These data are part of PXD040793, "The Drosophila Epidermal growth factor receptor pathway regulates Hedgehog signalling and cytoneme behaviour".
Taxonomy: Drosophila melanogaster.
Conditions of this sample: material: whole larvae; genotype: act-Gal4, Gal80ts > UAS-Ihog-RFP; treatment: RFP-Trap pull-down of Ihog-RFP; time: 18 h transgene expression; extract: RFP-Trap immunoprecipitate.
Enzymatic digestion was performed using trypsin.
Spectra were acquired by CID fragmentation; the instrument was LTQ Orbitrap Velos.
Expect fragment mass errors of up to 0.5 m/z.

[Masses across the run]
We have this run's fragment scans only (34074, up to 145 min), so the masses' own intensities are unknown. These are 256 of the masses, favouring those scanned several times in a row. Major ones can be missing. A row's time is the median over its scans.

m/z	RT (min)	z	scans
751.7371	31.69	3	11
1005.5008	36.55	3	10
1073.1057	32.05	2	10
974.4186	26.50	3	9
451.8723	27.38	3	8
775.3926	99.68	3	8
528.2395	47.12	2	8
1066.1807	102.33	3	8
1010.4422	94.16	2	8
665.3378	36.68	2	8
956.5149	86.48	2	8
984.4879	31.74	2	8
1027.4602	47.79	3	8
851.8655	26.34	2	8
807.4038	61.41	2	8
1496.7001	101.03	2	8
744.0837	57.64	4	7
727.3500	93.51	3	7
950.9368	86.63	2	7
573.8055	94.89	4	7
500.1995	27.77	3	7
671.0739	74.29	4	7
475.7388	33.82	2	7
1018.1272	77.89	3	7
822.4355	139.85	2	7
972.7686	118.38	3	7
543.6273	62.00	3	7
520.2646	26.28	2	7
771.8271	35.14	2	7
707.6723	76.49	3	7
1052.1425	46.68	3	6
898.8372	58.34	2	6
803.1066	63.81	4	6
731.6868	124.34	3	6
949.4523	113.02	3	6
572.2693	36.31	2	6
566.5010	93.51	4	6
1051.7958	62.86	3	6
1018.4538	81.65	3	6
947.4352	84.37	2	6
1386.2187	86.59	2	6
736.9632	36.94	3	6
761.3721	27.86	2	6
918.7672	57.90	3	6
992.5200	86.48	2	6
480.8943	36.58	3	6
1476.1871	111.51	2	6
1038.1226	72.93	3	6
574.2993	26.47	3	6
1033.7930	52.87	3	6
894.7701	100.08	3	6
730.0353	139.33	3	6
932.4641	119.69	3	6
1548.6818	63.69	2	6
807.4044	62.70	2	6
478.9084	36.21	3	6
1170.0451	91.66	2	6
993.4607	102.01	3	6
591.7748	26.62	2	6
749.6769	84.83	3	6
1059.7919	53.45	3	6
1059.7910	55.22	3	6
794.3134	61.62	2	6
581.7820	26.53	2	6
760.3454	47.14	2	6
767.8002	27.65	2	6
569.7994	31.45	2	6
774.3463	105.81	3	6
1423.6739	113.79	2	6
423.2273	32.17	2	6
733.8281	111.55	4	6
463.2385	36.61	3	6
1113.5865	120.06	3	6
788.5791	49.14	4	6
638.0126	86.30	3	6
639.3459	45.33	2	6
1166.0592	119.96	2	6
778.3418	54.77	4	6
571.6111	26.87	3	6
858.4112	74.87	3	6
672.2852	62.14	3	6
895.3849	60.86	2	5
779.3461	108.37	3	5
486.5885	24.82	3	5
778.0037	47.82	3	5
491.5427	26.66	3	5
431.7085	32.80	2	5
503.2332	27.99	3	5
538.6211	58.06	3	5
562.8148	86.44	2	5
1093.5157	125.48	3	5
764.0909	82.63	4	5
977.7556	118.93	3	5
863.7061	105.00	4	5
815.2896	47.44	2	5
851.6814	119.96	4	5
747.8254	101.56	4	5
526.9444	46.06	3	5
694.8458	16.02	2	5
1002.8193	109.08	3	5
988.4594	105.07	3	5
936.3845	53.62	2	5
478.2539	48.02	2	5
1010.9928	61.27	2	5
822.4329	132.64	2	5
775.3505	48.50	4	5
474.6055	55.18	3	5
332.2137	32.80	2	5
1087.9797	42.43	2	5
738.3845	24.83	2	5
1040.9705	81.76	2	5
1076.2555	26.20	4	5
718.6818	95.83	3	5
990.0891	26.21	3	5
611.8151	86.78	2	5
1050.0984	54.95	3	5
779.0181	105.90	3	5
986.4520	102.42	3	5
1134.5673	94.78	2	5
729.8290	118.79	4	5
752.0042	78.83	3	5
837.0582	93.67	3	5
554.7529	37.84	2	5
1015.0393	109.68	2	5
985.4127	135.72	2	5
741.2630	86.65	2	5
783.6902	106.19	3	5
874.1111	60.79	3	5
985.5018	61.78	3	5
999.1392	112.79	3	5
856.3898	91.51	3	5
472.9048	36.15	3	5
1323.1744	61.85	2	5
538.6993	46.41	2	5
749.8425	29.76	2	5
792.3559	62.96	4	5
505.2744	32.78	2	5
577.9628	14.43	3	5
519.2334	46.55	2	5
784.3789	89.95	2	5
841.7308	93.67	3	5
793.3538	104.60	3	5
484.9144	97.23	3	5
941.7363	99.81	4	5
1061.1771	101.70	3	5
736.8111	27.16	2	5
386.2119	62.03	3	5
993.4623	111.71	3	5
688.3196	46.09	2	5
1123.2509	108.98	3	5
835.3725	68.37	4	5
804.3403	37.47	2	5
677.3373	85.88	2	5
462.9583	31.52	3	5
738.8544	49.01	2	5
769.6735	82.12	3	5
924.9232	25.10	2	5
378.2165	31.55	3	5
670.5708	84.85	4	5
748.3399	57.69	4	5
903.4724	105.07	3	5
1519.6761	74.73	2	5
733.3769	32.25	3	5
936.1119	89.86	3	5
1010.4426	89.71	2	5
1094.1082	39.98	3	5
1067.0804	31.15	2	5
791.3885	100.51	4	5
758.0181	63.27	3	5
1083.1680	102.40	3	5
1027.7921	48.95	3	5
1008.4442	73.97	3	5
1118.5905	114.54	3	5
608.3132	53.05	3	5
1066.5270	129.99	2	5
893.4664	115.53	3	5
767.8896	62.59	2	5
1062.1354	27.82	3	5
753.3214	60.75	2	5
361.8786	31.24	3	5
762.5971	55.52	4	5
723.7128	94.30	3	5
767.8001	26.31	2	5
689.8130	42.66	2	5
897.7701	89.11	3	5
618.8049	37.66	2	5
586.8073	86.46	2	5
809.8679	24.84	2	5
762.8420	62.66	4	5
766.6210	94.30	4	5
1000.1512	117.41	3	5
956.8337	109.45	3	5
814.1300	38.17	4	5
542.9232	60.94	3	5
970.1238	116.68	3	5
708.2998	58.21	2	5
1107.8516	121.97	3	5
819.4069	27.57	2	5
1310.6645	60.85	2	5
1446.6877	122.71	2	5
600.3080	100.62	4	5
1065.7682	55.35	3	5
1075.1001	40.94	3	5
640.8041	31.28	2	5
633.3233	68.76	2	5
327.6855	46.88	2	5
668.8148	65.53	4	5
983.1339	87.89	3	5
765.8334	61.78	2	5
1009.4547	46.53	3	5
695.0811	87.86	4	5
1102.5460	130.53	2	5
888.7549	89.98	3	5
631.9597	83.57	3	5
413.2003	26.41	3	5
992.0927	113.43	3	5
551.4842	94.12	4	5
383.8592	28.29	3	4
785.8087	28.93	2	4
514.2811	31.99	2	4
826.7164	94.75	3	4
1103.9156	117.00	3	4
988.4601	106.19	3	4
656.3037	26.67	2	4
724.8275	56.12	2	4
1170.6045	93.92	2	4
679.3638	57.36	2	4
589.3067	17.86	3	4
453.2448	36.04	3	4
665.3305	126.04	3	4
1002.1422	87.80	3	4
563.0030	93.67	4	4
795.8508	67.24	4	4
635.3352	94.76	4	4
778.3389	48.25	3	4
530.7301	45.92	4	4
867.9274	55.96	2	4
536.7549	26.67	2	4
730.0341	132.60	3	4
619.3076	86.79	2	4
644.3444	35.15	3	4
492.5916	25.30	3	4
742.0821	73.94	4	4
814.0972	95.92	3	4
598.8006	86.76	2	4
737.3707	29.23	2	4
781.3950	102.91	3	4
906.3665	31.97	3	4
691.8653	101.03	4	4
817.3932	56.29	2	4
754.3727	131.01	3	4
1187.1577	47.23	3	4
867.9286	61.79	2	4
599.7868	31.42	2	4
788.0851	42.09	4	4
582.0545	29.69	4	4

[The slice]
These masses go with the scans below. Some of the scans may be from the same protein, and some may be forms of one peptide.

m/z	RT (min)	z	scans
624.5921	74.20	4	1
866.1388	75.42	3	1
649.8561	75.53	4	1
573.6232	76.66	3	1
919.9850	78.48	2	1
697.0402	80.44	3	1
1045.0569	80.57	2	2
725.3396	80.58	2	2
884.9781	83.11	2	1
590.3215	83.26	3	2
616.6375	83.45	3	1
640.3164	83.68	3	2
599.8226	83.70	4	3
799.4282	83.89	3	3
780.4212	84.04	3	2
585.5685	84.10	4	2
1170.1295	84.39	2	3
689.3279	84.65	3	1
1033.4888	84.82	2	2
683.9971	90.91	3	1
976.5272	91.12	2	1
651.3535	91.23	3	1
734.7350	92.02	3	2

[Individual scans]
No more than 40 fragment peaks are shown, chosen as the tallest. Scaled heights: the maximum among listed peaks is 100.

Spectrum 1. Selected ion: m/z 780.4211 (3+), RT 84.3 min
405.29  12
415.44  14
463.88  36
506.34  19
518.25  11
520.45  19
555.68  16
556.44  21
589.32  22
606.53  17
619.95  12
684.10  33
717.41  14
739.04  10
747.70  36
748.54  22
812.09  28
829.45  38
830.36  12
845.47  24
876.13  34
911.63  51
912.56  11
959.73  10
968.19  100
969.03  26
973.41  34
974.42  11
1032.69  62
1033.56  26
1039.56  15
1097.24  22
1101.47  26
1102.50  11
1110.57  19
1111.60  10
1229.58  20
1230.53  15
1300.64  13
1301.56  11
Ranking:
1. HIHITLNPLAQQQQQALEEK, probability 99%
Fragment annotation:
mz,ion
405.29,y3
415.44,b7^2
463.88,b8^2
518.25,y4
520.45,b9^2
555.68,b10^2
589.32,y5
619.95,b11^2
684.10,b12^2
717.41,y6
739.04,b13-H2O^2
747.70,b13^2
812.09,b14^2
829.45,b7
830.36,b7 M+1
845.47,y7
876.13,b15^2
911.63,b16^2
968.19,b17^2
973.41,y8
974.42,y8 M+1
1032.69,b18^2
1039.56,b9
1097.24,b19^2
1101.47,y9
1102.50,y9 M+1
1110.57,b10
1111.60,b10 M+1
1229.58,y10
1230.53,y10 M+1
1300.64,y11
1301.56,y11 M+1

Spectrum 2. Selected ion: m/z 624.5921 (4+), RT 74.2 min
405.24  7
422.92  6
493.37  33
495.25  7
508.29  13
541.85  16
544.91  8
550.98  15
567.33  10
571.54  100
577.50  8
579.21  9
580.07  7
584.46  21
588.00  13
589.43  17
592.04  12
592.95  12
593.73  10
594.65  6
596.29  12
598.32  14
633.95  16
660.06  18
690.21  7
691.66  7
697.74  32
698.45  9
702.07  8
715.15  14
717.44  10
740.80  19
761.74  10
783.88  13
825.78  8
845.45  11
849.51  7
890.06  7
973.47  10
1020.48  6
Against scan 1, the neutral mass is about 156.10 Da heavier. Recurring here: scan 1's y3, y5, y6, y7 and y8. Moved by the same mass, divided by the ion's charge: that scan's b7^2 to 493.37 (b8^2 here), b8^2 to 541.85 (b9^2 here), b9^2 to 598.32 (b10^2 here), b10^2 to 633.95 (b11^2 here), b14^2 to 890.06 (b15^2 here).
Ranking:
1. RHIHITLNPLAQQQQQALEEK, probability 99%
Fragment annotation:
mz,ion
405.24,y3
493.37,b8^2
541.85,b9^2
589.43,y5
598.32,b10^2
633.95,b11^2
697.74,b12^2 or b18^3
717.44,y6
845.45,y7
890.06,b15^2
973.47,y8

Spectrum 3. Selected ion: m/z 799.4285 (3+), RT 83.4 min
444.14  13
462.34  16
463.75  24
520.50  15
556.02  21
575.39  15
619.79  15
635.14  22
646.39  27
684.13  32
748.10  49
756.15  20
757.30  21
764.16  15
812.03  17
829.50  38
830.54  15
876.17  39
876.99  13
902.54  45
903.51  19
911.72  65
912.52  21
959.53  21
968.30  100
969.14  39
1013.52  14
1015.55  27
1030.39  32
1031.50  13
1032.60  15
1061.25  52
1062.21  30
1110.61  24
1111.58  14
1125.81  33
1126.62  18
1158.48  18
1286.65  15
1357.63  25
Ranking:
1. HIHITLNPLAQQQQQALEE[+57.0215]K, probability 40%
2. HIHITLNPLAQQQQQALE[+57.0215]EK, probability 35%
3. none of these, probability 25%
Fragment annotation, assuming the first:
mz,ion
444.14,y3-H2O
462.34,y3
463.75,b8^2
520.50,b9^2
556.02,b10^2
575.39,y4
619.79,b11^2
646.39,y5
684.13,b12^2
748.10,b13^2
757.30,y6-NH3
812.03,b14^2
829.50,b7
830.54,b7 M+1
876.17,b15^2
902.54,y7
903.51,y7 M+1
911.72,b16^2
968.30,b17^2
1013.52,y8-NH3
1030.39,y8
1031.50,y8 M+1
1032.60,b18^2
1110.61,b10
1111.58,b10 M+1
1125.81,b19^2
1158.48,y9
1286.65,y10
1357.63,y11

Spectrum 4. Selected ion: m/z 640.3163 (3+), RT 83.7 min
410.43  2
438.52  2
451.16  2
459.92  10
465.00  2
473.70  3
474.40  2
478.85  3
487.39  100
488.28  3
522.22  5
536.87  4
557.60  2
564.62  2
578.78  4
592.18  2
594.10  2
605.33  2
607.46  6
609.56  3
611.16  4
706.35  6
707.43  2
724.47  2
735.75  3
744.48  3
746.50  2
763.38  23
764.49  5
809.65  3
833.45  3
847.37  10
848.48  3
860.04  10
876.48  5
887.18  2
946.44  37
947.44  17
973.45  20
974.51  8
Ranking:
1. AELRDDFVPLGNC[+57.0215]SPTK, probability 99%
Fragment annotation:
mz,ion
473.70,b8^2
487.39,y9^2
522.22,b9^2
536.87,y10^2
578.78,b10^2
607.46,b11^2
706.35,y6
707.43,y6 M+1
744.48,b13^2
763.38,y7
764.49,y7 M+1
847.37,b7
848.48,b7 M+1
860.04,y15^2
876.48,y8
946.44,b8
947.44,b8 M+1
973.45,y9
974.51,y9 M+1

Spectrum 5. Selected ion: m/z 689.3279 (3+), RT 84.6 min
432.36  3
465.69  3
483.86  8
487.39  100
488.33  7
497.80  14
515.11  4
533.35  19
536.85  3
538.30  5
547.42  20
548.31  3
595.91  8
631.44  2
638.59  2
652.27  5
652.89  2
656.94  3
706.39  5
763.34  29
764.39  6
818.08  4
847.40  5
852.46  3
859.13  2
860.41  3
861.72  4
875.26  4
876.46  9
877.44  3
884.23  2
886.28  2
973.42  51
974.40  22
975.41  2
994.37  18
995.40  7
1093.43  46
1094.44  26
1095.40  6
Compared with scan 4, this peptide measures about 147.03 Da heavier. The peaks in common include that scan's y6, y7, y8, y9, y9^2 and y10^2. Shifted by that mass, divided by the ion's charge: that scan's b7 to 994.37 (b8 here), b8 to 1093.43 (b9 here), b8^2 to 547.42 (b9^2 here), b9^2 to 595.91 (b10^2 here), b10^2 to 652.27 (b11^2 here).
Ranking:
1. M[+15.9949]AELRDDFVPLGNC[+57.0215]SPTK, probability 99%
Fragment annotation:
mz,ion
432.36,y4
487.39,y9^2
497.80,b8^2
536.85,y10^2
547.42,b9^2
595.91,b10^2
652.27,b11^2
706.39,y6
763.34,y7
764.39,y7 M+1
818.08,b14^2
847.40,b7
876.46,y8
877.44,y8 M+1
973.42,y9
974.40,y9 M+1
994.37,b8
995.40,b8 M+1
1093.43,b9
1094.44,b9 M+1

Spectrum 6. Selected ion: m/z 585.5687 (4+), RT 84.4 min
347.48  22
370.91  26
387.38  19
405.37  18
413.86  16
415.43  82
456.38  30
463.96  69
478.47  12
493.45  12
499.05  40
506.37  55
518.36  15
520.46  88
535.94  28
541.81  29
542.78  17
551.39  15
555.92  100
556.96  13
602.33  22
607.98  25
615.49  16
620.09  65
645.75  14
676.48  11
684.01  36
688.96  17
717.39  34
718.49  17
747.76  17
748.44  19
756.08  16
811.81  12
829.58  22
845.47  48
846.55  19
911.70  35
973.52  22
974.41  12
Same neutral mass as scan 1, at another charge and at about the same time. Recurring here: scan 1's b10^2, b11^2, b12^2, b16^2, y4, y6, y7 and y8.
Ranking:
1. HIHITLNPLAQQQQQALEEK, probability 99%
Fragment annotation:
mz,ion
413.86,b11^3
415.43,b7^2
456.38,b12^3
463.96,b8^2
499.05,b13^3
518.36,y4
520.46,b9^2
551.39,y9^2
555.92,b10^2
602.33,b5
615.49,y10^2
620.09,b11^2
684.01,b12^2
717.39,y6
718.49,y6 M+1
756.08,y13^2
829.58,b7
845.47,y7
846.55,y7 M+1
911.70,b16^2
973.52,y8
974.41,y8 M+1

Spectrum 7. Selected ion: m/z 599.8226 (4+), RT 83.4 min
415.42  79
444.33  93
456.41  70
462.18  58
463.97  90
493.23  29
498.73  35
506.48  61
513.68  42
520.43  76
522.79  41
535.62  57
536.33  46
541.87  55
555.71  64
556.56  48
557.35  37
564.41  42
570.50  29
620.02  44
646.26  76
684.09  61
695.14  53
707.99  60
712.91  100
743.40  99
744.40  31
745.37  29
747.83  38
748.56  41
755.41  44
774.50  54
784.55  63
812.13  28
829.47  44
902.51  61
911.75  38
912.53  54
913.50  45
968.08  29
Ranking:
1. HIHITLNPLAQQQQQALE[+57.0215]EK, probability 40%
2. HIHITLNPLAQQQQQALEE[+57.0215]K, probability 35%
3. none of these, probability 25%
Fragment annotation, assuming the first:
mz,ion
415.42,b7^2
462.18,y3
463.97,b8^2
493.23,b13-H2O^3 or b13-NH3^3
520.43,b9^2
620.02,b11^2
646.26,y5
684.09,b12^2
747.83,b13^2
774.50,y6
784.55,y13^2
812.13,b14^2
829.47,b7
902.51,y7
911.75,b16^2
968.08,b17^2

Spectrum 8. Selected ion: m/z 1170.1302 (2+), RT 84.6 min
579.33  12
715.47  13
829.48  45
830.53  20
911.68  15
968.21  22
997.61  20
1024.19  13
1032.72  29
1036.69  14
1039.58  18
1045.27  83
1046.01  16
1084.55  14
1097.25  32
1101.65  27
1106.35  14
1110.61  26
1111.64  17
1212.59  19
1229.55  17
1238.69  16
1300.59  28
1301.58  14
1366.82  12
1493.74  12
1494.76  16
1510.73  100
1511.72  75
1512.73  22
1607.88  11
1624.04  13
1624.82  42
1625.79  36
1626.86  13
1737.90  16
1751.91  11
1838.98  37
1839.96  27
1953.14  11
The same neutral mass as scan 1, at another charge and at about the same time. Shared peaks include scan 1's b7, b9, b10, b18^2, b19^2, y10 and y11.
Ranking:
1. HIHITLNPLAQQQQQALEEK, probability 99%
Fragment annotation:
mz,ion
715.47,b6
829.48,b7
830.53,b7 M+1
1032.72,b18^2
1039.58,b9
1045.27,y18^2
1084.55,y9-NH3
1097.25,b19^2
1101.65,y9 or y19^2
1110.61,b10
1111.64,b10 M+1
1212.59,y10-NH3
1229.55,y10
1238.69,b11
1300.59,y11
1301.58,y11 M+1
1366.82,b12
1493.74,y13-NH3
1494.76,b13
1510.73,y13
1511.72,y13 M+1
1607.88,y14-NH3
1624.82,y14
1625.79,y14 M+1
1737.90,y15
1838.98,y16
1839.96,y16 M+1

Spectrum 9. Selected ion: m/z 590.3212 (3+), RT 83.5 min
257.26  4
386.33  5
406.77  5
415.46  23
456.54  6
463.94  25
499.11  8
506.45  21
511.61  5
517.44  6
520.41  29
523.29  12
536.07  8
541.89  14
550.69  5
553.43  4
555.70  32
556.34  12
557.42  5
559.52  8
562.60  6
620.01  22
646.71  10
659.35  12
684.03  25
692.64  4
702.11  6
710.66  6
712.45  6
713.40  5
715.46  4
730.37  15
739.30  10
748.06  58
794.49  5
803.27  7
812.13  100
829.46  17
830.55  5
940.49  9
Compared with scan 1, the neutral mass is about 570.30 Da lighter. The peaks in common include scan 1's b7^2, b8^2, b9^2, b10^2, b11^2, b12^2, b13^2 and b14^2. Moved by the same mass: scan 1's y10 to 659.35 (y5 here), y11 to 730.37 (y6 here).
Ranking:
1. HIHITLNPLAQQQQQ, probability 99%
Fragment annotation:
mz,ion
415.46,b7^2
463.94,b8^2
520.41,b9^2
541.89,b14^3
555.70,b10^2
620.01,b11^2
659.35,y5
684.03,b12^2
715.46,b6
730.37,y6
739.30,b13-H2O^2 or b13-NH3^2
748.06,b13^2
812.13,b14^2
829.46,b7
830.55,b7 M+1
940.49,y8

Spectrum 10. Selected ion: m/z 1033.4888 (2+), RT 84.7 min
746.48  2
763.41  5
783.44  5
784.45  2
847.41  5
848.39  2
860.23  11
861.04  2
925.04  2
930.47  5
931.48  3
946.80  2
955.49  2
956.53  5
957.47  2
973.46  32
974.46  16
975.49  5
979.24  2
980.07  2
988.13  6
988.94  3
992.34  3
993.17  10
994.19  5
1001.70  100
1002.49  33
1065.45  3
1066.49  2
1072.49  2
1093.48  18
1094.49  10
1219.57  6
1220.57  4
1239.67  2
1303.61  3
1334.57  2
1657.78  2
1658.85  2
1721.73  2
The same neutral mass as scan 5, in a different charge state and at about the same time. Shared peaks include that scan's b7, b9, y7 and y9.
Ranking:
1. M[+15.9949]AELRDDFVPLGNC[+57.0215]SPTK, probability 90%
Fragment annotation:
mz,ion
763.41,y7
847.41,b7
848.39,b7 M+1
860.23,y15^2
955.49,y9-H2O
956.53,y9-NH3
957.47,y9-NH3 M+1
973.46,y9
974.46,y9 M+1
1065.45,a9
1072.49,y10
1093.48,b9
1094.49,b9 M+1
1219.57,y11
1220.57,y11 M+1
1303.61,b11
1334.57,y12
1721.73,b15

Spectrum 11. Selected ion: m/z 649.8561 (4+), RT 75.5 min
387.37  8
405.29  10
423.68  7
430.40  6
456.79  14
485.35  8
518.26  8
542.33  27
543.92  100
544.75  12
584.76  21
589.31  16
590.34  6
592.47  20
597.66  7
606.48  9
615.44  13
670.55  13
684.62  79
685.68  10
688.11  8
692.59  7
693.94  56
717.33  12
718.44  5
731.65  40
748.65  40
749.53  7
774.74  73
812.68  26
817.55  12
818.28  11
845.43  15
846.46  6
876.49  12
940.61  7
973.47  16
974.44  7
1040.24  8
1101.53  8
Against scan 2, this peptide measures about 101.06 Da heavier. Recurring here: that scan's y3, y5, y6, y7 and y8. Moved by the same mass, divided by the ion's charge: that scan's b8^2 to 543.92 (b9^2 here), b9^2 to 592.47 (b10^2 here), b11^2 to 684.62 (b12^2 here), b15^2 to 940.61 (b16^2 here).
Ranking:
1. TRHIHITLNPLAQQQQQALEEK, probability 99%
Fragment annotation:
mz,ion
405.29,y3
423.68,y7^2
430.40,b7^2
456.79,b12^3
518.26,y4
543.92,b9^2
584.76,b15^3
589.31,y5
590.34,y5 M+1
592.47,b10^2
615.44,y10^2
684.62,b12^2
693.94,b18^3
717.33,y6
718.44,y6 M+1
731.65,b19^3
748.65,b13^2
774.74,b20^3
812.68,b14^2
817.55,b21^3
845.43,y7
846.46,y7 M+1
876.49,b15^2
940.61,b16^2
973.47,y8
974.44,y8 M+1
1040.24,b18^2
1101.53,y9

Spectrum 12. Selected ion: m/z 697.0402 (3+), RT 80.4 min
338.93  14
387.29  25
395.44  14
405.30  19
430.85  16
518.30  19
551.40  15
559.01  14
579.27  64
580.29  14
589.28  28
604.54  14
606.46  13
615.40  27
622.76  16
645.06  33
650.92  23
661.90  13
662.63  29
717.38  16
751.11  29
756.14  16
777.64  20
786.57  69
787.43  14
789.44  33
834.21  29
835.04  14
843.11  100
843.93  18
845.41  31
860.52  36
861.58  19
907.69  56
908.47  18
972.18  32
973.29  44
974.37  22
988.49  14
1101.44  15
Relative to scan 1, this peptide measures about 250.14 Da lighter. The peaks in common include scan 1's y3, y4, y5, y6, y7, y8 and y9. Shifted by that mass, divided by the ion's charge: that scan's b7 to 579.27 (b5 here), b8^2 to 338.93 (b6^2 here), b9 to 789.44 (b7 here), b9^2 to 395.44 (b7^2 here), b10 to 860.52 (b8 here).
Ranking:
1. HITLNPLAQQQQQALEEK, probability 99%
Fragment annotation:
mz,ion
338.93,b6^2
395.44,b7^2
405.30,y3
430.85,b8^2
518.30,y4
551.40,y9^2
559.01,b10^2
579.27,b5
580.29,b5 M+1
589.28,y5
606.46,y10-H2O^2
615.40,y10^2
622.76,b11^2
650.92,y11^2
717.38,y6
751.11,b13^2
756.14,y13^2
777.64,b14-H2O^2
786.57,b14^2
789.44,b7
843.11,b15^2
845.41,y7
860.52,b8
861.58,b8 M+1
907.69,b16^2
972.18,b17^2
973.29,y8
974.37,y8 M+1
988.49,b9
1101.44,y9

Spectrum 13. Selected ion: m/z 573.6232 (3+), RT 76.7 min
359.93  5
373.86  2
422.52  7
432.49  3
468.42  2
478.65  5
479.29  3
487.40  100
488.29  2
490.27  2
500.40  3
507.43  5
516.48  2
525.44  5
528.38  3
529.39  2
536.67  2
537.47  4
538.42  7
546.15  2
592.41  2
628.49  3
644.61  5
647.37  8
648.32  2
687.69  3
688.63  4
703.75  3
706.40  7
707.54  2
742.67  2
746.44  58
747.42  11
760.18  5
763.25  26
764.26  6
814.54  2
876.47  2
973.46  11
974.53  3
Against scan 4, this peptide measures about 200.08 Da lighter. Shared peaks include scan 4's y6, y7, y8, y9 and y9^2. Shifted by that mass, divided by the ion's charge: scan 4's b7 to 647.37 (b5 here), b8 to 746.44 (b6 here), b9^2 to 422.52 (b7^2 here), b11^2 to 507.43 (b9^2 here), b13^2 to 644.61 (b11^2 here).
Ranking:
1. LRDDFVPLGNC[+57.0215]SPTK, probability 99%
Fragment annotation:
mz,ion
422.52,b7^2
487.40,y9^2
500.40,b4
507.43,b9^2
592.41,y5
644.61,b11^2
647.37,b5
648.32,b5 M+1
706.40,y6
707.54,y6 M+1
746.44,b6
747.42,b6 M+1
763.25,y7
764.26,y7 M+1
876.47,y8
973.46,y9
974.53,y9 M+1

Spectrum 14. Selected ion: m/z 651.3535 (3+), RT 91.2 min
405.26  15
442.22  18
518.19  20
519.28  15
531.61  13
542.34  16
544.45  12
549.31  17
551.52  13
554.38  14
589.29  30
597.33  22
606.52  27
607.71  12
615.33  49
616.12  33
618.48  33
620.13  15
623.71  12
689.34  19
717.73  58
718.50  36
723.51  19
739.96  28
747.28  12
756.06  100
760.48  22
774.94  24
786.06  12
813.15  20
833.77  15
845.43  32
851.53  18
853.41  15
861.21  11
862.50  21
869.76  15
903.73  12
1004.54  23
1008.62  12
Compared with scan 12, this peptide measures about 137.06 Da lighter. Shared peaks include scan 12's y3, y4, y5, y7, y9^2, y10^2 and y13^2. Shifted by that mass, divided by the ion's charge: scan 12's b5 to 442.22 (b4 here), b8 to 723.51 (b7 here), b9 to 851.53 (b8 here), b11^2 to 554.38 (b10^2 here), b17^2 to 903.73 (b16^2 here).
Ranking:
1. ITLNPLAQQQQQALEEK, probability 99%
Fragment annotation:
mz,ion
405.26,y3
442.22,b4
518.19,y4
551.52,y9^2
554.38,b10^2
589.29,y5
615.33,y10^2
618.48,b11^2
717.73,b13^2 or y6
723.51,b7
756.06,y13^2
813.15,y14^2
845.43,y7
851.53,b8
869.76,y15^2
903.73,b16^2

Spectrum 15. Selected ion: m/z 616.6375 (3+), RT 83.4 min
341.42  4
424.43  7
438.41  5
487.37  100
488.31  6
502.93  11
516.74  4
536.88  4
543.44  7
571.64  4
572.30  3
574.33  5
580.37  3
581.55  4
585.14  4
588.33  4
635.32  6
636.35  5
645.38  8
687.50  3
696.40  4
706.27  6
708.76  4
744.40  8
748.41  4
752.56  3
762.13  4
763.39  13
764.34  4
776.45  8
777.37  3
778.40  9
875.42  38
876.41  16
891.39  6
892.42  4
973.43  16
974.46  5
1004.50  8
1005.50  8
Against scan 4, the neutral mass is about 71.04 Da lighter. The peaks in common include scan 4's y6, y7, y9, y9^2 and y10^2. Shifted by that mass, divided by the ion's charge: that scan's b7 to 776.45 (b6 here), b8 to 875.42 (b7 here), b10^2 to 543.44 (b9^2 here), b13^2 to 708.76 (b12^2 here).
Ranking:
1. ELRDDFVPLGNC[+57.0215]SPTK, probability 90%
Fragment annotation:
mz,ion
487.37,y9^2
536.88,y10^2
543.44,b9^2
706.27,y6
708.76,b12^2
752.56,b13^2
763.39,y7
764.34,y7 M+1
776.45,b6
777.37,b6 M+1
875.42,b7
973.43,y9
974.46,y9 M+1

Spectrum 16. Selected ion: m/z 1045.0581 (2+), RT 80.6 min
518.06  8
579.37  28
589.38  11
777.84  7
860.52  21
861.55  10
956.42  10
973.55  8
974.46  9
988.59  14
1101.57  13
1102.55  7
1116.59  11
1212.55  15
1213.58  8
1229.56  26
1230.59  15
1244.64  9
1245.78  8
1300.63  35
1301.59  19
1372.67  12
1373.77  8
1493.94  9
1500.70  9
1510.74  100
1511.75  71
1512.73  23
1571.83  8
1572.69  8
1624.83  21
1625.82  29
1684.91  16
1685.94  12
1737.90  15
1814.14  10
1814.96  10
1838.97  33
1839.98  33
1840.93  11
The same neutral mass as scan 12, at another charge and at about the same time. The peaks in common include that scan's b5, b8, b9, y5, y8 and y9.
Ranking:
1. HITLNPLAQQQQQALEEK, probability 99%
Fragment annotation:
mz,ion
579.37,b5
589.38,y5
860.52,b8
861.55,b8 M+1
956.42,y8-NH3
973.55,y8
988.59,b9
1101.57,y9
1102.55,y9 M+1
1116.59,b10
1212.55,y10-NH3
1213.58,y10-NH3 M+1
1229.56,y10
1230.59,y10 M+1
1244.64,b11
1245.78,b11 M+1
1300.63,y11
1301.59,y11 M+1
1372.67,b12
1373.77,b12 M+1
1500.70,b13
1510.74,y13
1511.75,y13 M+1
1571.83,b14
1572.69,b14 M+1
1624.83,y14
1684.91,b15
1685.94,b15 M+1
1737.90,y15
1838.97,y16
1839.98,y16 M+1

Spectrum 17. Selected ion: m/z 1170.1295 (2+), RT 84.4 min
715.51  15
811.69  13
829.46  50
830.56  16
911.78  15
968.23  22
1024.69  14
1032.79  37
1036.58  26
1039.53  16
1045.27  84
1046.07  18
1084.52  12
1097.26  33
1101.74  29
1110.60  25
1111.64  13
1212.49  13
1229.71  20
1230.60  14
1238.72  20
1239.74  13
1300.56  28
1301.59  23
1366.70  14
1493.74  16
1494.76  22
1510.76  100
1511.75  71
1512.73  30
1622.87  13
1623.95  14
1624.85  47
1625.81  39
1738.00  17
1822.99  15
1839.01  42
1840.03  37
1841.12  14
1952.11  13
The same precursor as scan 8 and at about the same time. Recurring here: scan 8's b19^2, y10, y11, y13, y14, y15, y16 and y18^2.
Ranking:
1. HIHITLNPLAQQQQQALEEK, probability 99%
Fragment annotation:
mz,ion
715.51,b6
829.46,b7
830.56,b7 M+1
1032.79,b18^2
1039.53,b9
1045.27,y18^2
1084.52,y9-NH3
1097.26,b19^2
1101.74,y9 or y19^2
1110.60,b10
1111.64,b10 M+1
1212.49,y10-NH3
1229.71,y10
1230.60,y10 M+1
1238.72,b11
1239.74,b11 M+1
1300.56,y11
1301.59,y11 M+1
1366.70,b12
1493.74,y13-NH3
1494.76,b13
1510.76,y13
1511.75,y13 M+1
1622.87,b14
1623.95,b14 M+1
1624.85,y14
1625.81,y14 M+1
1738.00,y15
1839.01,y16
1840.03,y16 M+1
1952.11,y17

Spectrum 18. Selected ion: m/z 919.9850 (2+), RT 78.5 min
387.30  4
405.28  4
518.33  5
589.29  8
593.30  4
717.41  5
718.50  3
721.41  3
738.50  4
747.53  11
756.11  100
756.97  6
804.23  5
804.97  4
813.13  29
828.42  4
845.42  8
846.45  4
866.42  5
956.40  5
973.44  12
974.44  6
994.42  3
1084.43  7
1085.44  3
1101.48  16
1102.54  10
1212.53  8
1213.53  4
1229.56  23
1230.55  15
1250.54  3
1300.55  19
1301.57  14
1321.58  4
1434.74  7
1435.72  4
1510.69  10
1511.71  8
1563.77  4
Against scan 14, this peptide measures about 113.08 Da lighter. The peaks in common include scan 14's y3, y4, y5, y7, y13^2 and y14^2. Shifted by that mass: that scan's b8 to 738.50 (b7 here).
Ranking:
1. TLNPLAQQQQQALEEK, probability 99%
Fragment annotation:
mz,ion
387.30,y3-H2O
405.28,y3
518.33,y4
589.29,y5
593.30,b6-NH3
717.41,y6
721.41,b7-NH3
738.50,b7
756.11,y13^2
813.13,y14^2
828.42,y7-NH3
845.42,y7
846.45,y7 M+1
866.42,b8
956.40,y8-NH3
973.44,y8
974.44,y8 M+1
994.42,b9
1084.43,y9-NH3
1085.44,y9-NH3 M+1
1101.48,y9
1102.54,y9 M+1
1212.53,y10-NH3
1213.53,y10-NH3 M+1
1229.56,y10
1230.55,y10 M+1
1250.54,b11
1300.55,y11
1301.57,y11 M+1
1321.58,b12
1434.74,b13
1435.72,b13 M+1
1510.69,y13
1511.71,y13 M+1
1563.77,b14

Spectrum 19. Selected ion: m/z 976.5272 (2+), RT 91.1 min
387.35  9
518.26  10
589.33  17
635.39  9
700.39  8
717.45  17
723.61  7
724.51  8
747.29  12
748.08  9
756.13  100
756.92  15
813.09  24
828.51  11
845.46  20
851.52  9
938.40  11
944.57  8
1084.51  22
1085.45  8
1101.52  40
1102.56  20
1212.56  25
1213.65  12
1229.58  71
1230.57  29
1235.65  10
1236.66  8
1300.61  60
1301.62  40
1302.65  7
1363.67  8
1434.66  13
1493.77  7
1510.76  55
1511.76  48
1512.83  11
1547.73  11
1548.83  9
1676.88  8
Same neutral mass as scan 14, in a different charge state and at about the same time. The peaks in common include that scan's b7, b8, y4, y5, y7, y13^2 and y14^2.
Ranking:
1. ITLNPLAQQQQQALEEK, probability 99%
Fragment annotation:
mz,ion
518.26,y4
589.33,y5
635.39,b6-NH3
700.39,y6-NH3
717.45,y6
723.61,b7
756.13,y13^2
813.09,y14^2
845.46,y7
851.52,b8
1084.51,y9-NH3
1085.45,y9-NH3 M+1
1101.52,y9
1102.56,y9 M+1
1212.56,y10-NH3
1213.65,y10-NH3 M+1
1229.58,y10
1230.57,y10 M+1
1235.65,b11
1236.66,b11 M+1
1300.61,y11
1301.62,y11 M+1
1363.67,b12
1434.66,b13
1493.77,y13-NH3
1510.76,y13
1511.76,y13 M+1
1547.73,b14
1548.83,b14 M+1
1676.88,b15

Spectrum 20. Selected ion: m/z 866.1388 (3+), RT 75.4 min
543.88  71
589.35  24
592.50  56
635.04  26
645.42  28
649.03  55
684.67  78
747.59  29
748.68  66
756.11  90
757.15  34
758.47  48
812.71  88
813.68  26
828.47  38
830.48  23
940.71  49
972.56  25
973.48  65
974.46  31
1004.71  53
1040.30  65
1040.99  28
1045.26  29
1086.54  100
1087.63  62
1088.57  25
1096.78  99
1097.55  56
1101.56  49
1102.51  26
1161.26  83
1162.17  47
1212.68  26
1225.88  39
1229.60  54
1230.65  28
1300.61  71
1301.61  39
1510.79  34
Same neutral mass as scan 11, in a different charge state and at about the same time. The peaks in common include scan 11's b10^2, b12^2, b13^2, b16^2, b18^2, y5, y8 and y9.
Ranking:
1. TRHIHITLNPLAQQQQQALEEK, probability 99%
Fragment annotation:
mz,ion
543.88,b9^2
589.35,y5
592.50,b10^2
645.42,b5
649.03,b11^2
684.67,b12^2
747.59,y13-NH3^2
748.68,b13^2
756.11,y13^2
758.47,b6
812.71,b14^2 or y14^2
940.71,b16^2
972.56,b8
973.48,y8
974.46,y8 M+1
1004.71,b17^2
1040.30,b18^2
1045.26,y18^2
1086.54,b9
1087.63,b9 M+1
1096.78,b19^2
1101.56,y9
1102.51,y9 M+1
1161.26,b20^2
1212.68,y10-NH3
1225.88,b21^2
1229.60,y10
1230.65,y10 M+1
1300.61,y11
1301.61,y11 M+1
1510.79,y13

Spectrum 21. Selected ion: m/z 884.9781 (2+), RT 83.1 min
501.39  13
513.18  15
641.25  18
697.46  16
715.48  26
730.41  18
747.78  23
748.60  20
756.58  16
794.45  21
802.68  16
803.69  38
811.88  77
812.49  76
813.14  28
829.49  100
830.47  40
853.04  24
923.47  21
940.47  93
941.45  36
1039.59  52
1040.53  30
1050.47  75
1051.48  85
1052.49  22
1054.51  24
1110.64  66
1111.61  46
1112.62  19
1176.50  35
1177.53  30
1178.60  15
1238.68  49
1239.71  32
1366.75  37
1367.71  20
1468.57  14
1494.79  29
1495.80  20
Same neutral mass as scan 9, in a different charge state and at about the same time. The peaks in common include scan 9's b6, b7, b14^2, y6 and y8.
Ranking:
1. HIHITLNPLAQQQQQ, probability 99%
Fragment annotation:
mz,ion
501.39,b4
513.18,y4-H2O
641.25,y5-H2O
697.46,b6-H2O
715.48,b6
730.41,y6
811.88,b14^2
829.49,b7
830.47,b7 M+1
923.47,y8-NH3
940.47,y8
941.45,y8 M+1
1039.59,b9
1040.53,b9 M+1
1054.51,y9
1110.64,b10
1111.61,b10 M+1
1238.68,b11
1239.71,b11 M+1
1366.75,b12
1367.71,b12 M+1
1494.79,b13
1495.80,b13 M+1

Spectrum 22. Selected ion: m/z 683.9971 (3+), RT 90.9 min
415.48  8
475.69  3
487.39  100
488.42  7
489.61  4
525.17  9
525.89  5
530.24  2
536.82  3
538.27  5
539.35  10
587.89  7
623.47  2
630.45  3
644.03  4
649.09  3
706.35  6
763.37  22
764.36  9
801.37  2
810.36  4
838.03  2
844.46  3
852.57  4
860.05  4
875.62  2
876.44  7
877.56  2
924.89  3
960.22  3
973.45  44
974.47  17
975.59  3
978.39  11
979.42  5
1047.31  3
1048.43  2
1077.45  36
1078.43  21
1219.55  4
Compared with scan 5, the neutral mass is about 15.99 Da lighter. The peaks in common include scan 5's y6, y7, y8, y9, y9^2 and y10^2. Shifted by that mass, divided by the ion's charge: scan 5's b8 to 978.39, b9 to 1077.45, b9^2 to 539.35, b10^2 to 587.89.
Ranking:
1. MAELRDDFVPLGNC[+57.0215]SPTK, probability 99%
Fragment annotation:
mz,ion
487.39,y9^2
536.82,y10^2
539.35,b9^2
587.89,b10^2
706.35,y6
763.37,y7
764.36,y7 M+1
860.05,y15^2
876.44,y8
877.56,y8 M+1
973.45,y9
974.47,y9 M+1
978.39,b8
979.42,b8 M+1
1077.45,b9
1078.43,b9 M+1
1219.55,y11

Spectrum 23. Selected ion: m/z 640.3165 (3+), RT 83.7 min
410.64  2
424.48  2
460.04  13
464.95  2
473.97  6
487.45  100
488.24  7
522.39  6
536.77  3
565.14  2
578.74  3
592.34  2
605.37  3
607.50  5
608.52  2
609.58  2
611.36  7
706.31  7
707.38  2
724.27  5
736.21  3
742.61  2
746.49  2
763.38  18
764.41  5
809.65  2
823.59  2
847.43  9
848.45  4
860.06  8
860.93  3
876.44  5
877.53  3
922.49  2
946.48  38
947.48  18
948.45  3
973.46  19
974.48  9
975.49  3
The same precursor as scan 4 and at about the same time. Recurring here: that scan's b11^2, y6, y7, y8, y9, y9^2, y10^2 and y15^2.
Ranking:
1. AELRDDFVPLGNC[+57.0215]SPTK, probability 90%
Fragment annotation:
mz,ion
473.97,b8^2
487.45,y9^2
522.39,b9^2
536.77,y10^2
578.74,b10^2
607.50,b11^2
706.31,y6
707.38,y6 M+1
763.38,y7
764.41,y7 M+1
847.43,b7
848.45,b7 M+1
860.06,y15^2
876.44,y8
877.53,y8 M+1
946.48,b8
947.48,b8 M+1
973.46,y9
974.48,y9 M+1

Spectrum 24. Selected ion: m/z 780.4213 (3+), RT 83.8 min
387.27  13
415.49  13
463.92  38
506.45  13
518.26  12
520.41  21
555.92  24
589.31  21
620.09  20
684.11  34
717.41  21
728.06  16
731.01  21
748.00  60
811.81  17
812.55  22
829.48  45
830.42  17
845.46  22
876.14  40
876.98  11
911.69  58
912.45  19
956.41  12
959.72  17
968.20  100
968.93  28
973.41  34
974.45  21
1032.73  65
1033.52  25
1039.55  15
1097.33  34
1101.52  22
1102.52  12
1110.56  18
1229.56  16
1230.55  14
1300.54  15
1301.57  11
Same precursor as scan 1. Shared peaks include scan 1's y4, y5, y6, y7, y8, y9, y10 and y11.
Ranking:
1. HIHITLNPLAQQQQQALEEK, probability 99%
Fragment annotation:
mz,ion
387.27,y3-H2O
415.49,b7^2
463.92,b8^2
518.26,y4
520.41,b9^2
555.92,b10^2
589.31,y5
620.09,b11^2
684.11,b12^2
717.41,y6
748.00,b13^2
811.81,b14^2
829.48,b7
830.42,b7 M+1
845.46,y7
876.14,b15^2
911.69,b16^2
956.41,y8-NH3
968.20,b17^2
973.41,y8
974.45,y8 M+1
1032.73,b18^2
1039.55,b9
1097.33,b19^2
1101.52,y9
1102.52,y9 M+1
1110.56,b10
1229.56,y10
1230.55,y10 M+1
1300.54,y11
1301.57,y11 M+1

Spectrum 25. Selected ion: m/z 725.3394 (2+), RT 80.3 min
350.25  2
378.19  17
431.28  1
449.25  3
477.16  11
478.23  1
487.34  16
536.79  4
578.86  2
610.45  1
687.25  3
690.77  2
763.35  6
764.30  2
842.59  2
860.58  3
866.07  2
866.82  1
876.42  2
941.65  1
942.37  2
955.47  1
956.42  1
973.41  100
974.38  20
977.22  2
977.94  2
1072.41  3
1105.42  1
Compared with scan 13, the neutral mass is about 269.18 Da lighter. Recurring here: that scan's y7, y9 and y9^2. Shifted by that mass: that scan's b5 to 378.19 (b3 here), b6 to 477.16 (b4 here).
Ranking:
1. DDFVPLGNC[+57.0215]SPTK, probability 99%
Fragment annotation:
mz,ion
378.19,b3
449.25,a4
477.16,b4
478.23,b4 M+1
487.34,y9^2
536.79,y10^2
687.25,b6
763.35,y7
764.30,y7 M+1
973.41,y9
974.38,y9 M+1
1072.41,y10
1105.42,b10

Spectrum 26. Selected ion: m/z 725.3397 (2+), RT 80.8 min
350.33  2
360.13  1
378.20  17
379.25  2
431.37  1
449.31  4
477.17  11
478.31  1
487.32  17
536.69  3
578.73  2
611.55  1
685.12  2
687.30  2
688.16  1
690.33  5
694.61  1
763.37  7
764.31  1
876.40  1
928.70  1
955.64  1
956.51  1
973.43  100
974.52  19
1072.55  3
Same precursor as scan 25. Recurring here: that scan's b3, b4, b6, y7, y9, y9^2, y10 and y10^2.
Ranking:
1. DDFVPLGNC[+57.0215]SPTK, probability 90%
Fragment annotation:
mz,ion
360.13,b3-H2O
378.20,b3
379.25,b3 M+1
449.31,a4
477.17,b4
478.31,b4 M+1
487.32,y9^2
536.69,y10^2
687.30,b6
763.37,y7
764.31,y7 M+1
973.43,y9
974.52,y9 M+1
1072.55,y10

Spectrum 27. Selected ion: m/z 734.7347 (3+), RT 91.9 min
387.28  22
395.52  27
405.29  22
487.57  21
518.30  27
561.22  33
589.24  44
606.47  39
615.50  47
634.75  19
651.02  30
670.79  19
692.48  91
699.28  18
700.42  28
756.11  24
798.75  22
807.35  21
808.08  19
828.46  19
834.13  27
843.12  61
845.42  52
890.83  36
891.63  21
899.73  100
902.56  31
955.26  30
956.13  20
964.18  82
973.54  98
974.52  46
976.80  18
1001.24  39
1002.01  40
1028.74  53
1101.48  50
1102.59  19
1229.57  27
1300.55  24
Relative to scan 16, this peptide measures about 113.08 Da heavier. Shared peaks include scan 16's y5, y9 and y11. Shifted by that mass: that scan's b5 to 692.48 (b6 here).
Ranking:
1. IHITLNPLAQQQQQALEEK, probability 99%
Fragment annotation:
mz,ion
387.28,y3-H2O
395.52,b7^2
405.29,y3
487.57,b9^2 or y8^2
518.30,y4
589.24,y5
606.47,b11-H2O^2 or y10-H2O^2
615.50,y10^2 or b11^2
651.02,y11^2
670.79,b12-NH3^2 or b12-H2O^2
692.48,b6
699.28,y6-H2O
700.42,y6-NH3
756.11,y13^2
798.75,b14-H2O^2 or b14-NH3^2
807.35,b14^2
828.46,y7-NH3
834.13,b15-H2O^2
843.12,b15^2
845.42,y7
899.73,b16^2
902.56,b8
964.18,b17^2
973.54,y8 or b9
976.80,y17^2
1028.74,b18^2
1101.48,y9
1102.59,y9 M+1
1229.57,y10 or b11
1300.55,y11

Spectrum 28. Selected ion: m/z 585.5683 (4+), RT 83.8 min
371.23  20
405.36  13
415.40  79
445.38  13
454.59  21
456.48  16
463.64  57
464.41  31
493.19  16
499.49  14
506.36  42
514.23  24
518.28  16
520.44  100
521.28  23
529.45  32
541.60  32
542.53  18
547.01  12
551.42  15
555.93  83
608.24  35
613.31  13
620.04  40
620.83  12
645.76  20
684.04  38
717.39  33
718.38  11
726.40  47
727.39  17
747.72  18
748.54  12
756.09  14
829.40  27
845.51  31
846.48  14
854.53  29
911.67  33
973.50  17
The same precursor as scan 6. Recurring here: that scan's b12^3, b16^2, y4, y6, y7, y8, y9^2 and y13^2.
Ranking:
1. HIHITLNPLAQQQQQALEEK, probability 99%
Fragment annotation:
mz,ion
371.23,b10^3 or b3-NH3
405.36,y3
415.40,b7^2
456.48,b12^3
463.64,b8^2
518.28,y4
520.44,b9^2
547.01,b10-H2O^2
551.42,y9^2
555.93,b10^2
608.24,b16^3
620.04,b11^2
684.04,b12^2
717.39,y6
718.38,y6 M+1
756.09,y13^2
829.40,b7
845.51,y7
846.48,y7 M+1
911.67,b16^2
973.50,y8

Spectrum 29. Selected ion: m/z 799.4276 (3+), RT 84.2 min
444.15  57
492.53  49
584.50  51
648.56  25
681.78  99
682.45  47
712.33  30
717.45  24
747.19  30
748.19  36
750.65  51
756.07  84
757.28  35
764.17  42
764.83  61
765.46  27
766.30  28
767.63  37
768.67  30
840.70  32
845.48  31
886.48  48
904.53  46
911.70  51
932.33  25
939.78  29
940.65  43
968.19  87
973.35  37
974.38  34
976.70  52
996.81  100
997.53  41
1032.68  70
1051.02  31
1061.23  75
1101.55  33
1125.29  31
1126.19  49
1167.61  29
Ranking:
1. HIH[+57.0215]ITLNPLAQQQQQALEEK, probability 35%
2. H[+57.0215]IHITLNPLAQQQQQALEEK, probability 35%
3. none of these, probability 30%
Fragment annotation, assuming the first:
mz,ion
492.53,b8^2
584.50,b10^2
648.56,b11^2
712.33,b12^2
717.45,y6
756.07,y13^2
840.70,b14^2
845.48,y7
886.48,b7
904.53,b15^2
939.78,b16^2
973.35,y8
976.70,y17^2
996.81,b17^2
1061.23,b18^2
1101.55,y9
1167.61,b10

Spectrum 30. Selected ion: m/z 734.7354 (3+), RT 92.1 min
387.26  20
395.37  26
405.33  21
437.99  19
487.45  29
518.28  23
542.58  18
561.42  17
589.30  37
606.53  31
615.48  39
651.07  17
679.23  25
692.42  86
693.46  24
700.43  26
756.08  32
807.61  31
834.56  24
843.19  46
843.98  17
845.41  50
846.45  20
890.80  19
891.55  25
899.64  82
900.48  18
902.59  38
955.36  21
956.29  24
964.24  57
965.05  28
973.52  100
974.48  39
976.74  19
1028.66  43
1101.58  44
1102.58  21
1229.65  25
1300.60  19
The same precursor as scan 27 and at about the same time. Recurring here: that scan's y4, y5, y7, y9, y11, y11^2, y13^2 and y17^2.
Ranking:
1. IHITLNPLAQQQQQALEEK, probability 99%
Fragment annotation:
mz,ion
387.26,y3-H2O
395.37,b7^2
405.33,y3
487.45,b9^2 or y8^2
518.28,y4
589.30,y5
606.53,b11-H2O^2 or y10-H2O^2
615.48,y10^2 or b11^2
651.07,y11^2
679.23,b12^2
692.42,b6
693.46,b6 M+1
700.43,y6-NH3
756.08,y13^2
807.61,b14^2
843.19,b15^2
845.41,y7
846.45,y7 M+1
899.64,b16^2
902.59,b8
964.24,b17^2
973.52,y8
974.48,y8 M+1
976.74,y17^2
1028.66,b18^2
1101.58,y9
1102.58,y9 M+1
1229.65,y10 or b11
1300.60,y11

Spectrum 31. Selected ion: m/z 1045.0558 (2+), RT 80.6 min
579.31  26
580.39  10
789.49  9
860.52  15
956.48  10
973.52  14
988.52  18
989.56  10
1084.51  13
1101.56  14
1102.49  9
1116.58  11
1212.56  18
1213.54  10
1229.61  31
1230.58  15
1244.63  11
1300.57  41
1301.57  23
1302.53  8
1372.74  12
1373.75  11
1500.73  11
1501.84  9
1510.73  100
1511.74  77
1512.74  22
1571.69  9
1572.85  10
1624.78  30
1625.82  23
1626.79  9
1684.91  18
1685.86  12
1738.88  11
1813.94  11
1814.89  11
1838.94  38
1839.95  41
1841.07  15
The same neutral mass as scan 12, in a different charge state and at about the same time. Shared peaks include scan 12's b5, b7, b8, b9, y8 and y9.
Ranking:
1. HITLNPLAQQQQQALEEK, probability 99%
Fragment annotation:
mz,ion
579.31,b5
580.39,b5 M+1
789.49,b7
860.52,b8
956.48,y8-NH3
973.52,y8
988.52,b9
989.56,b9 M+1
1084.51,y9-NH3
1101.56,y9
1102.49,y9 M+1
1116.58,b10
1212.56,y10-NH3
1213.54,y10-NH3 M+1
1229.61,y10
1230.58,y10 M+1
1244.63,b11
1300.57,y11
1301.57,y11 M+1
1372.74,b12
1373.75,b12 M+1
1500.73,b13
1501.84,b13 M+1
1510.73,y13
1511.74,y13 M+1
1571.69,b14
1572.85,b14 M+1
1624.78,y14
1625.82,y14 M+1
1684.91,b15
1685.86,b15 M+1
1813.94,b16
1814.89,b16 M+1
1838.94,y16
1839.95,y16 M+1

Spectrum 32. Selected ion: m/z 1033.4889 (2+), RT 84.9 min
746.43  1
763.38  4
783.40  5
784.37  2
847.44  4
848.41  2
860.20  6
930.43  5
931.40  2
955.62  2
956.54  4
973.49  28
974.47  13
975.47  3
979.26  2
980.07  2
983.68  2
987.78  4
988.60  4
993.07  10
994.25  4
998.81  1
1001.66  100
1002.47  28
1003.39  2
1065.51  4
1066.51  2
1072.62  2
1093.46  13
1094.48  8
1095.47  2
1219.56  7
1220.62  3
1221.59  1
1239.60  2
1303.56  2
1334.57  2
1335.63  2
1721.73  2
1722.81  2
Same precursor as scan 10 and at about the same time. The peaks in common include that scan's b7, b9, b11, b15, y7, y9, y11 and y12.
Ranking:
1. M[+15.9949]AELRDDFVPLGNC[+57.0215]SPTK, probability 90%
Fragment annotation:
mz,ion
763.38,y7
847.44,b7
848.41,b7 M+1
956.54,y9-NH3
973.49,y9
974.47,y9 M+1
1065.51,a9
1093.46,b9
1094.48,b9 M+1
1219.56,y11
1220.62,y11 M+1
1303.56,b11
1334.57,y12
1335.63,y12 M+1
1721.73,b15
1722.81,b15 M+1

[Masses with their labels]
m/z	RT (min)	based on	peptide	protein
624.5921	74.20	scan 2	RHIHITLNPLAQQQQQALEEK	ihog
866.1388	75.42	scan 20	TRHIHITLNPLAQQQQQALEEK	ihog
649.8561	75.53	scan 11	TRHIHITLNPLAQQQQQALEEK	ihog
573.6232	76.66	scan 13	LRDDFVPLGNC[+57.0215]SPTK	ihog
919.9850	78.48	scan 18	TLNPLAQQQQQALEEK	ihog
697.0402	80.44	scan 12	HITLNPLAQQQQQALEEK	ihog
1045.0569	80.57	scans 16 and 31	HITLNPLAQQQQQALEEK	ihog
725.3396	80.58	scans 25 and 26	DDFVPLGNC[+57.0215]SPTK	ihog
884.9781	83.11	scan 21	HIHITLNPLAQQQQQ	ihog
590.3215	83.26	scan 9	HIHITLNPLAQQQQQ	ihog
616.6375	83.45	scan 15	ELRDDFVPLGNC[+57.0215]SPTK	ihog
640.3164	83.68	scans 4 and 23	AELRDDFVPLGNC[+57.0215]SPTK	ihog
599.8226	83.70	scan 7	HIHITLNPLAQQQQQALE[+57.0215]EK (only a guess)	ihog, if the peptide is right
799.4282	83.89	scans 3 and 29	HIHITLNPLAQQQQQALEE[+57.0215]K (only a guess)	ihog, if the peptide is right
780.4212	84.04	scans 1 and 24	HIHITLNPLAQQQQQALEEK	ihog
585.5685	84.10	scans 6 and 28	HIHITLNPLAQQQQQALEEK	ihog
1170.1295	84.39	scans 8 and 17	HIHITLNPLAQQQQQALEEK	ihog
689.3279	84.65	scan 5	M[+15.9949]AELRDDFVPLGNC[+57.0215]SPTK	ihog
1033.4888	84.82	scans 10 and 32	M[+15.9949]AELRDDFVPLGNC[+57.0215]SPTK	ihog
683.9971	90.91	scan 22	MAELRDDFVPLGNC[+57.0215]SPTK	ihog
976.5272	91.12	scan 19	ITLNPLAQQQQQALEEK	ihog
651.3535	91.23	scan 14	ITLNPLAQQQQQALEEK	ihog
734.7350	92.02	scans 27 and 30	IHITLNPLAQQQQQALEEK	ihog

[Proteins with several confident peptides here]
- Scans 1, 2, 4, 5, 6, 8, 9, 10, 11, 12, 13, 14, 15, 16, 17, 18, 19, 20, 21, 22, 23, 24, 25, 26, 27, 28, 30, 31 and 32: 13 peptides of Interference hedgehog (ihog, Q9VM64). These scans cover residues 747-764 and 769-790 of its 886 residues. Scans 3, 7 and 29 may belong here too.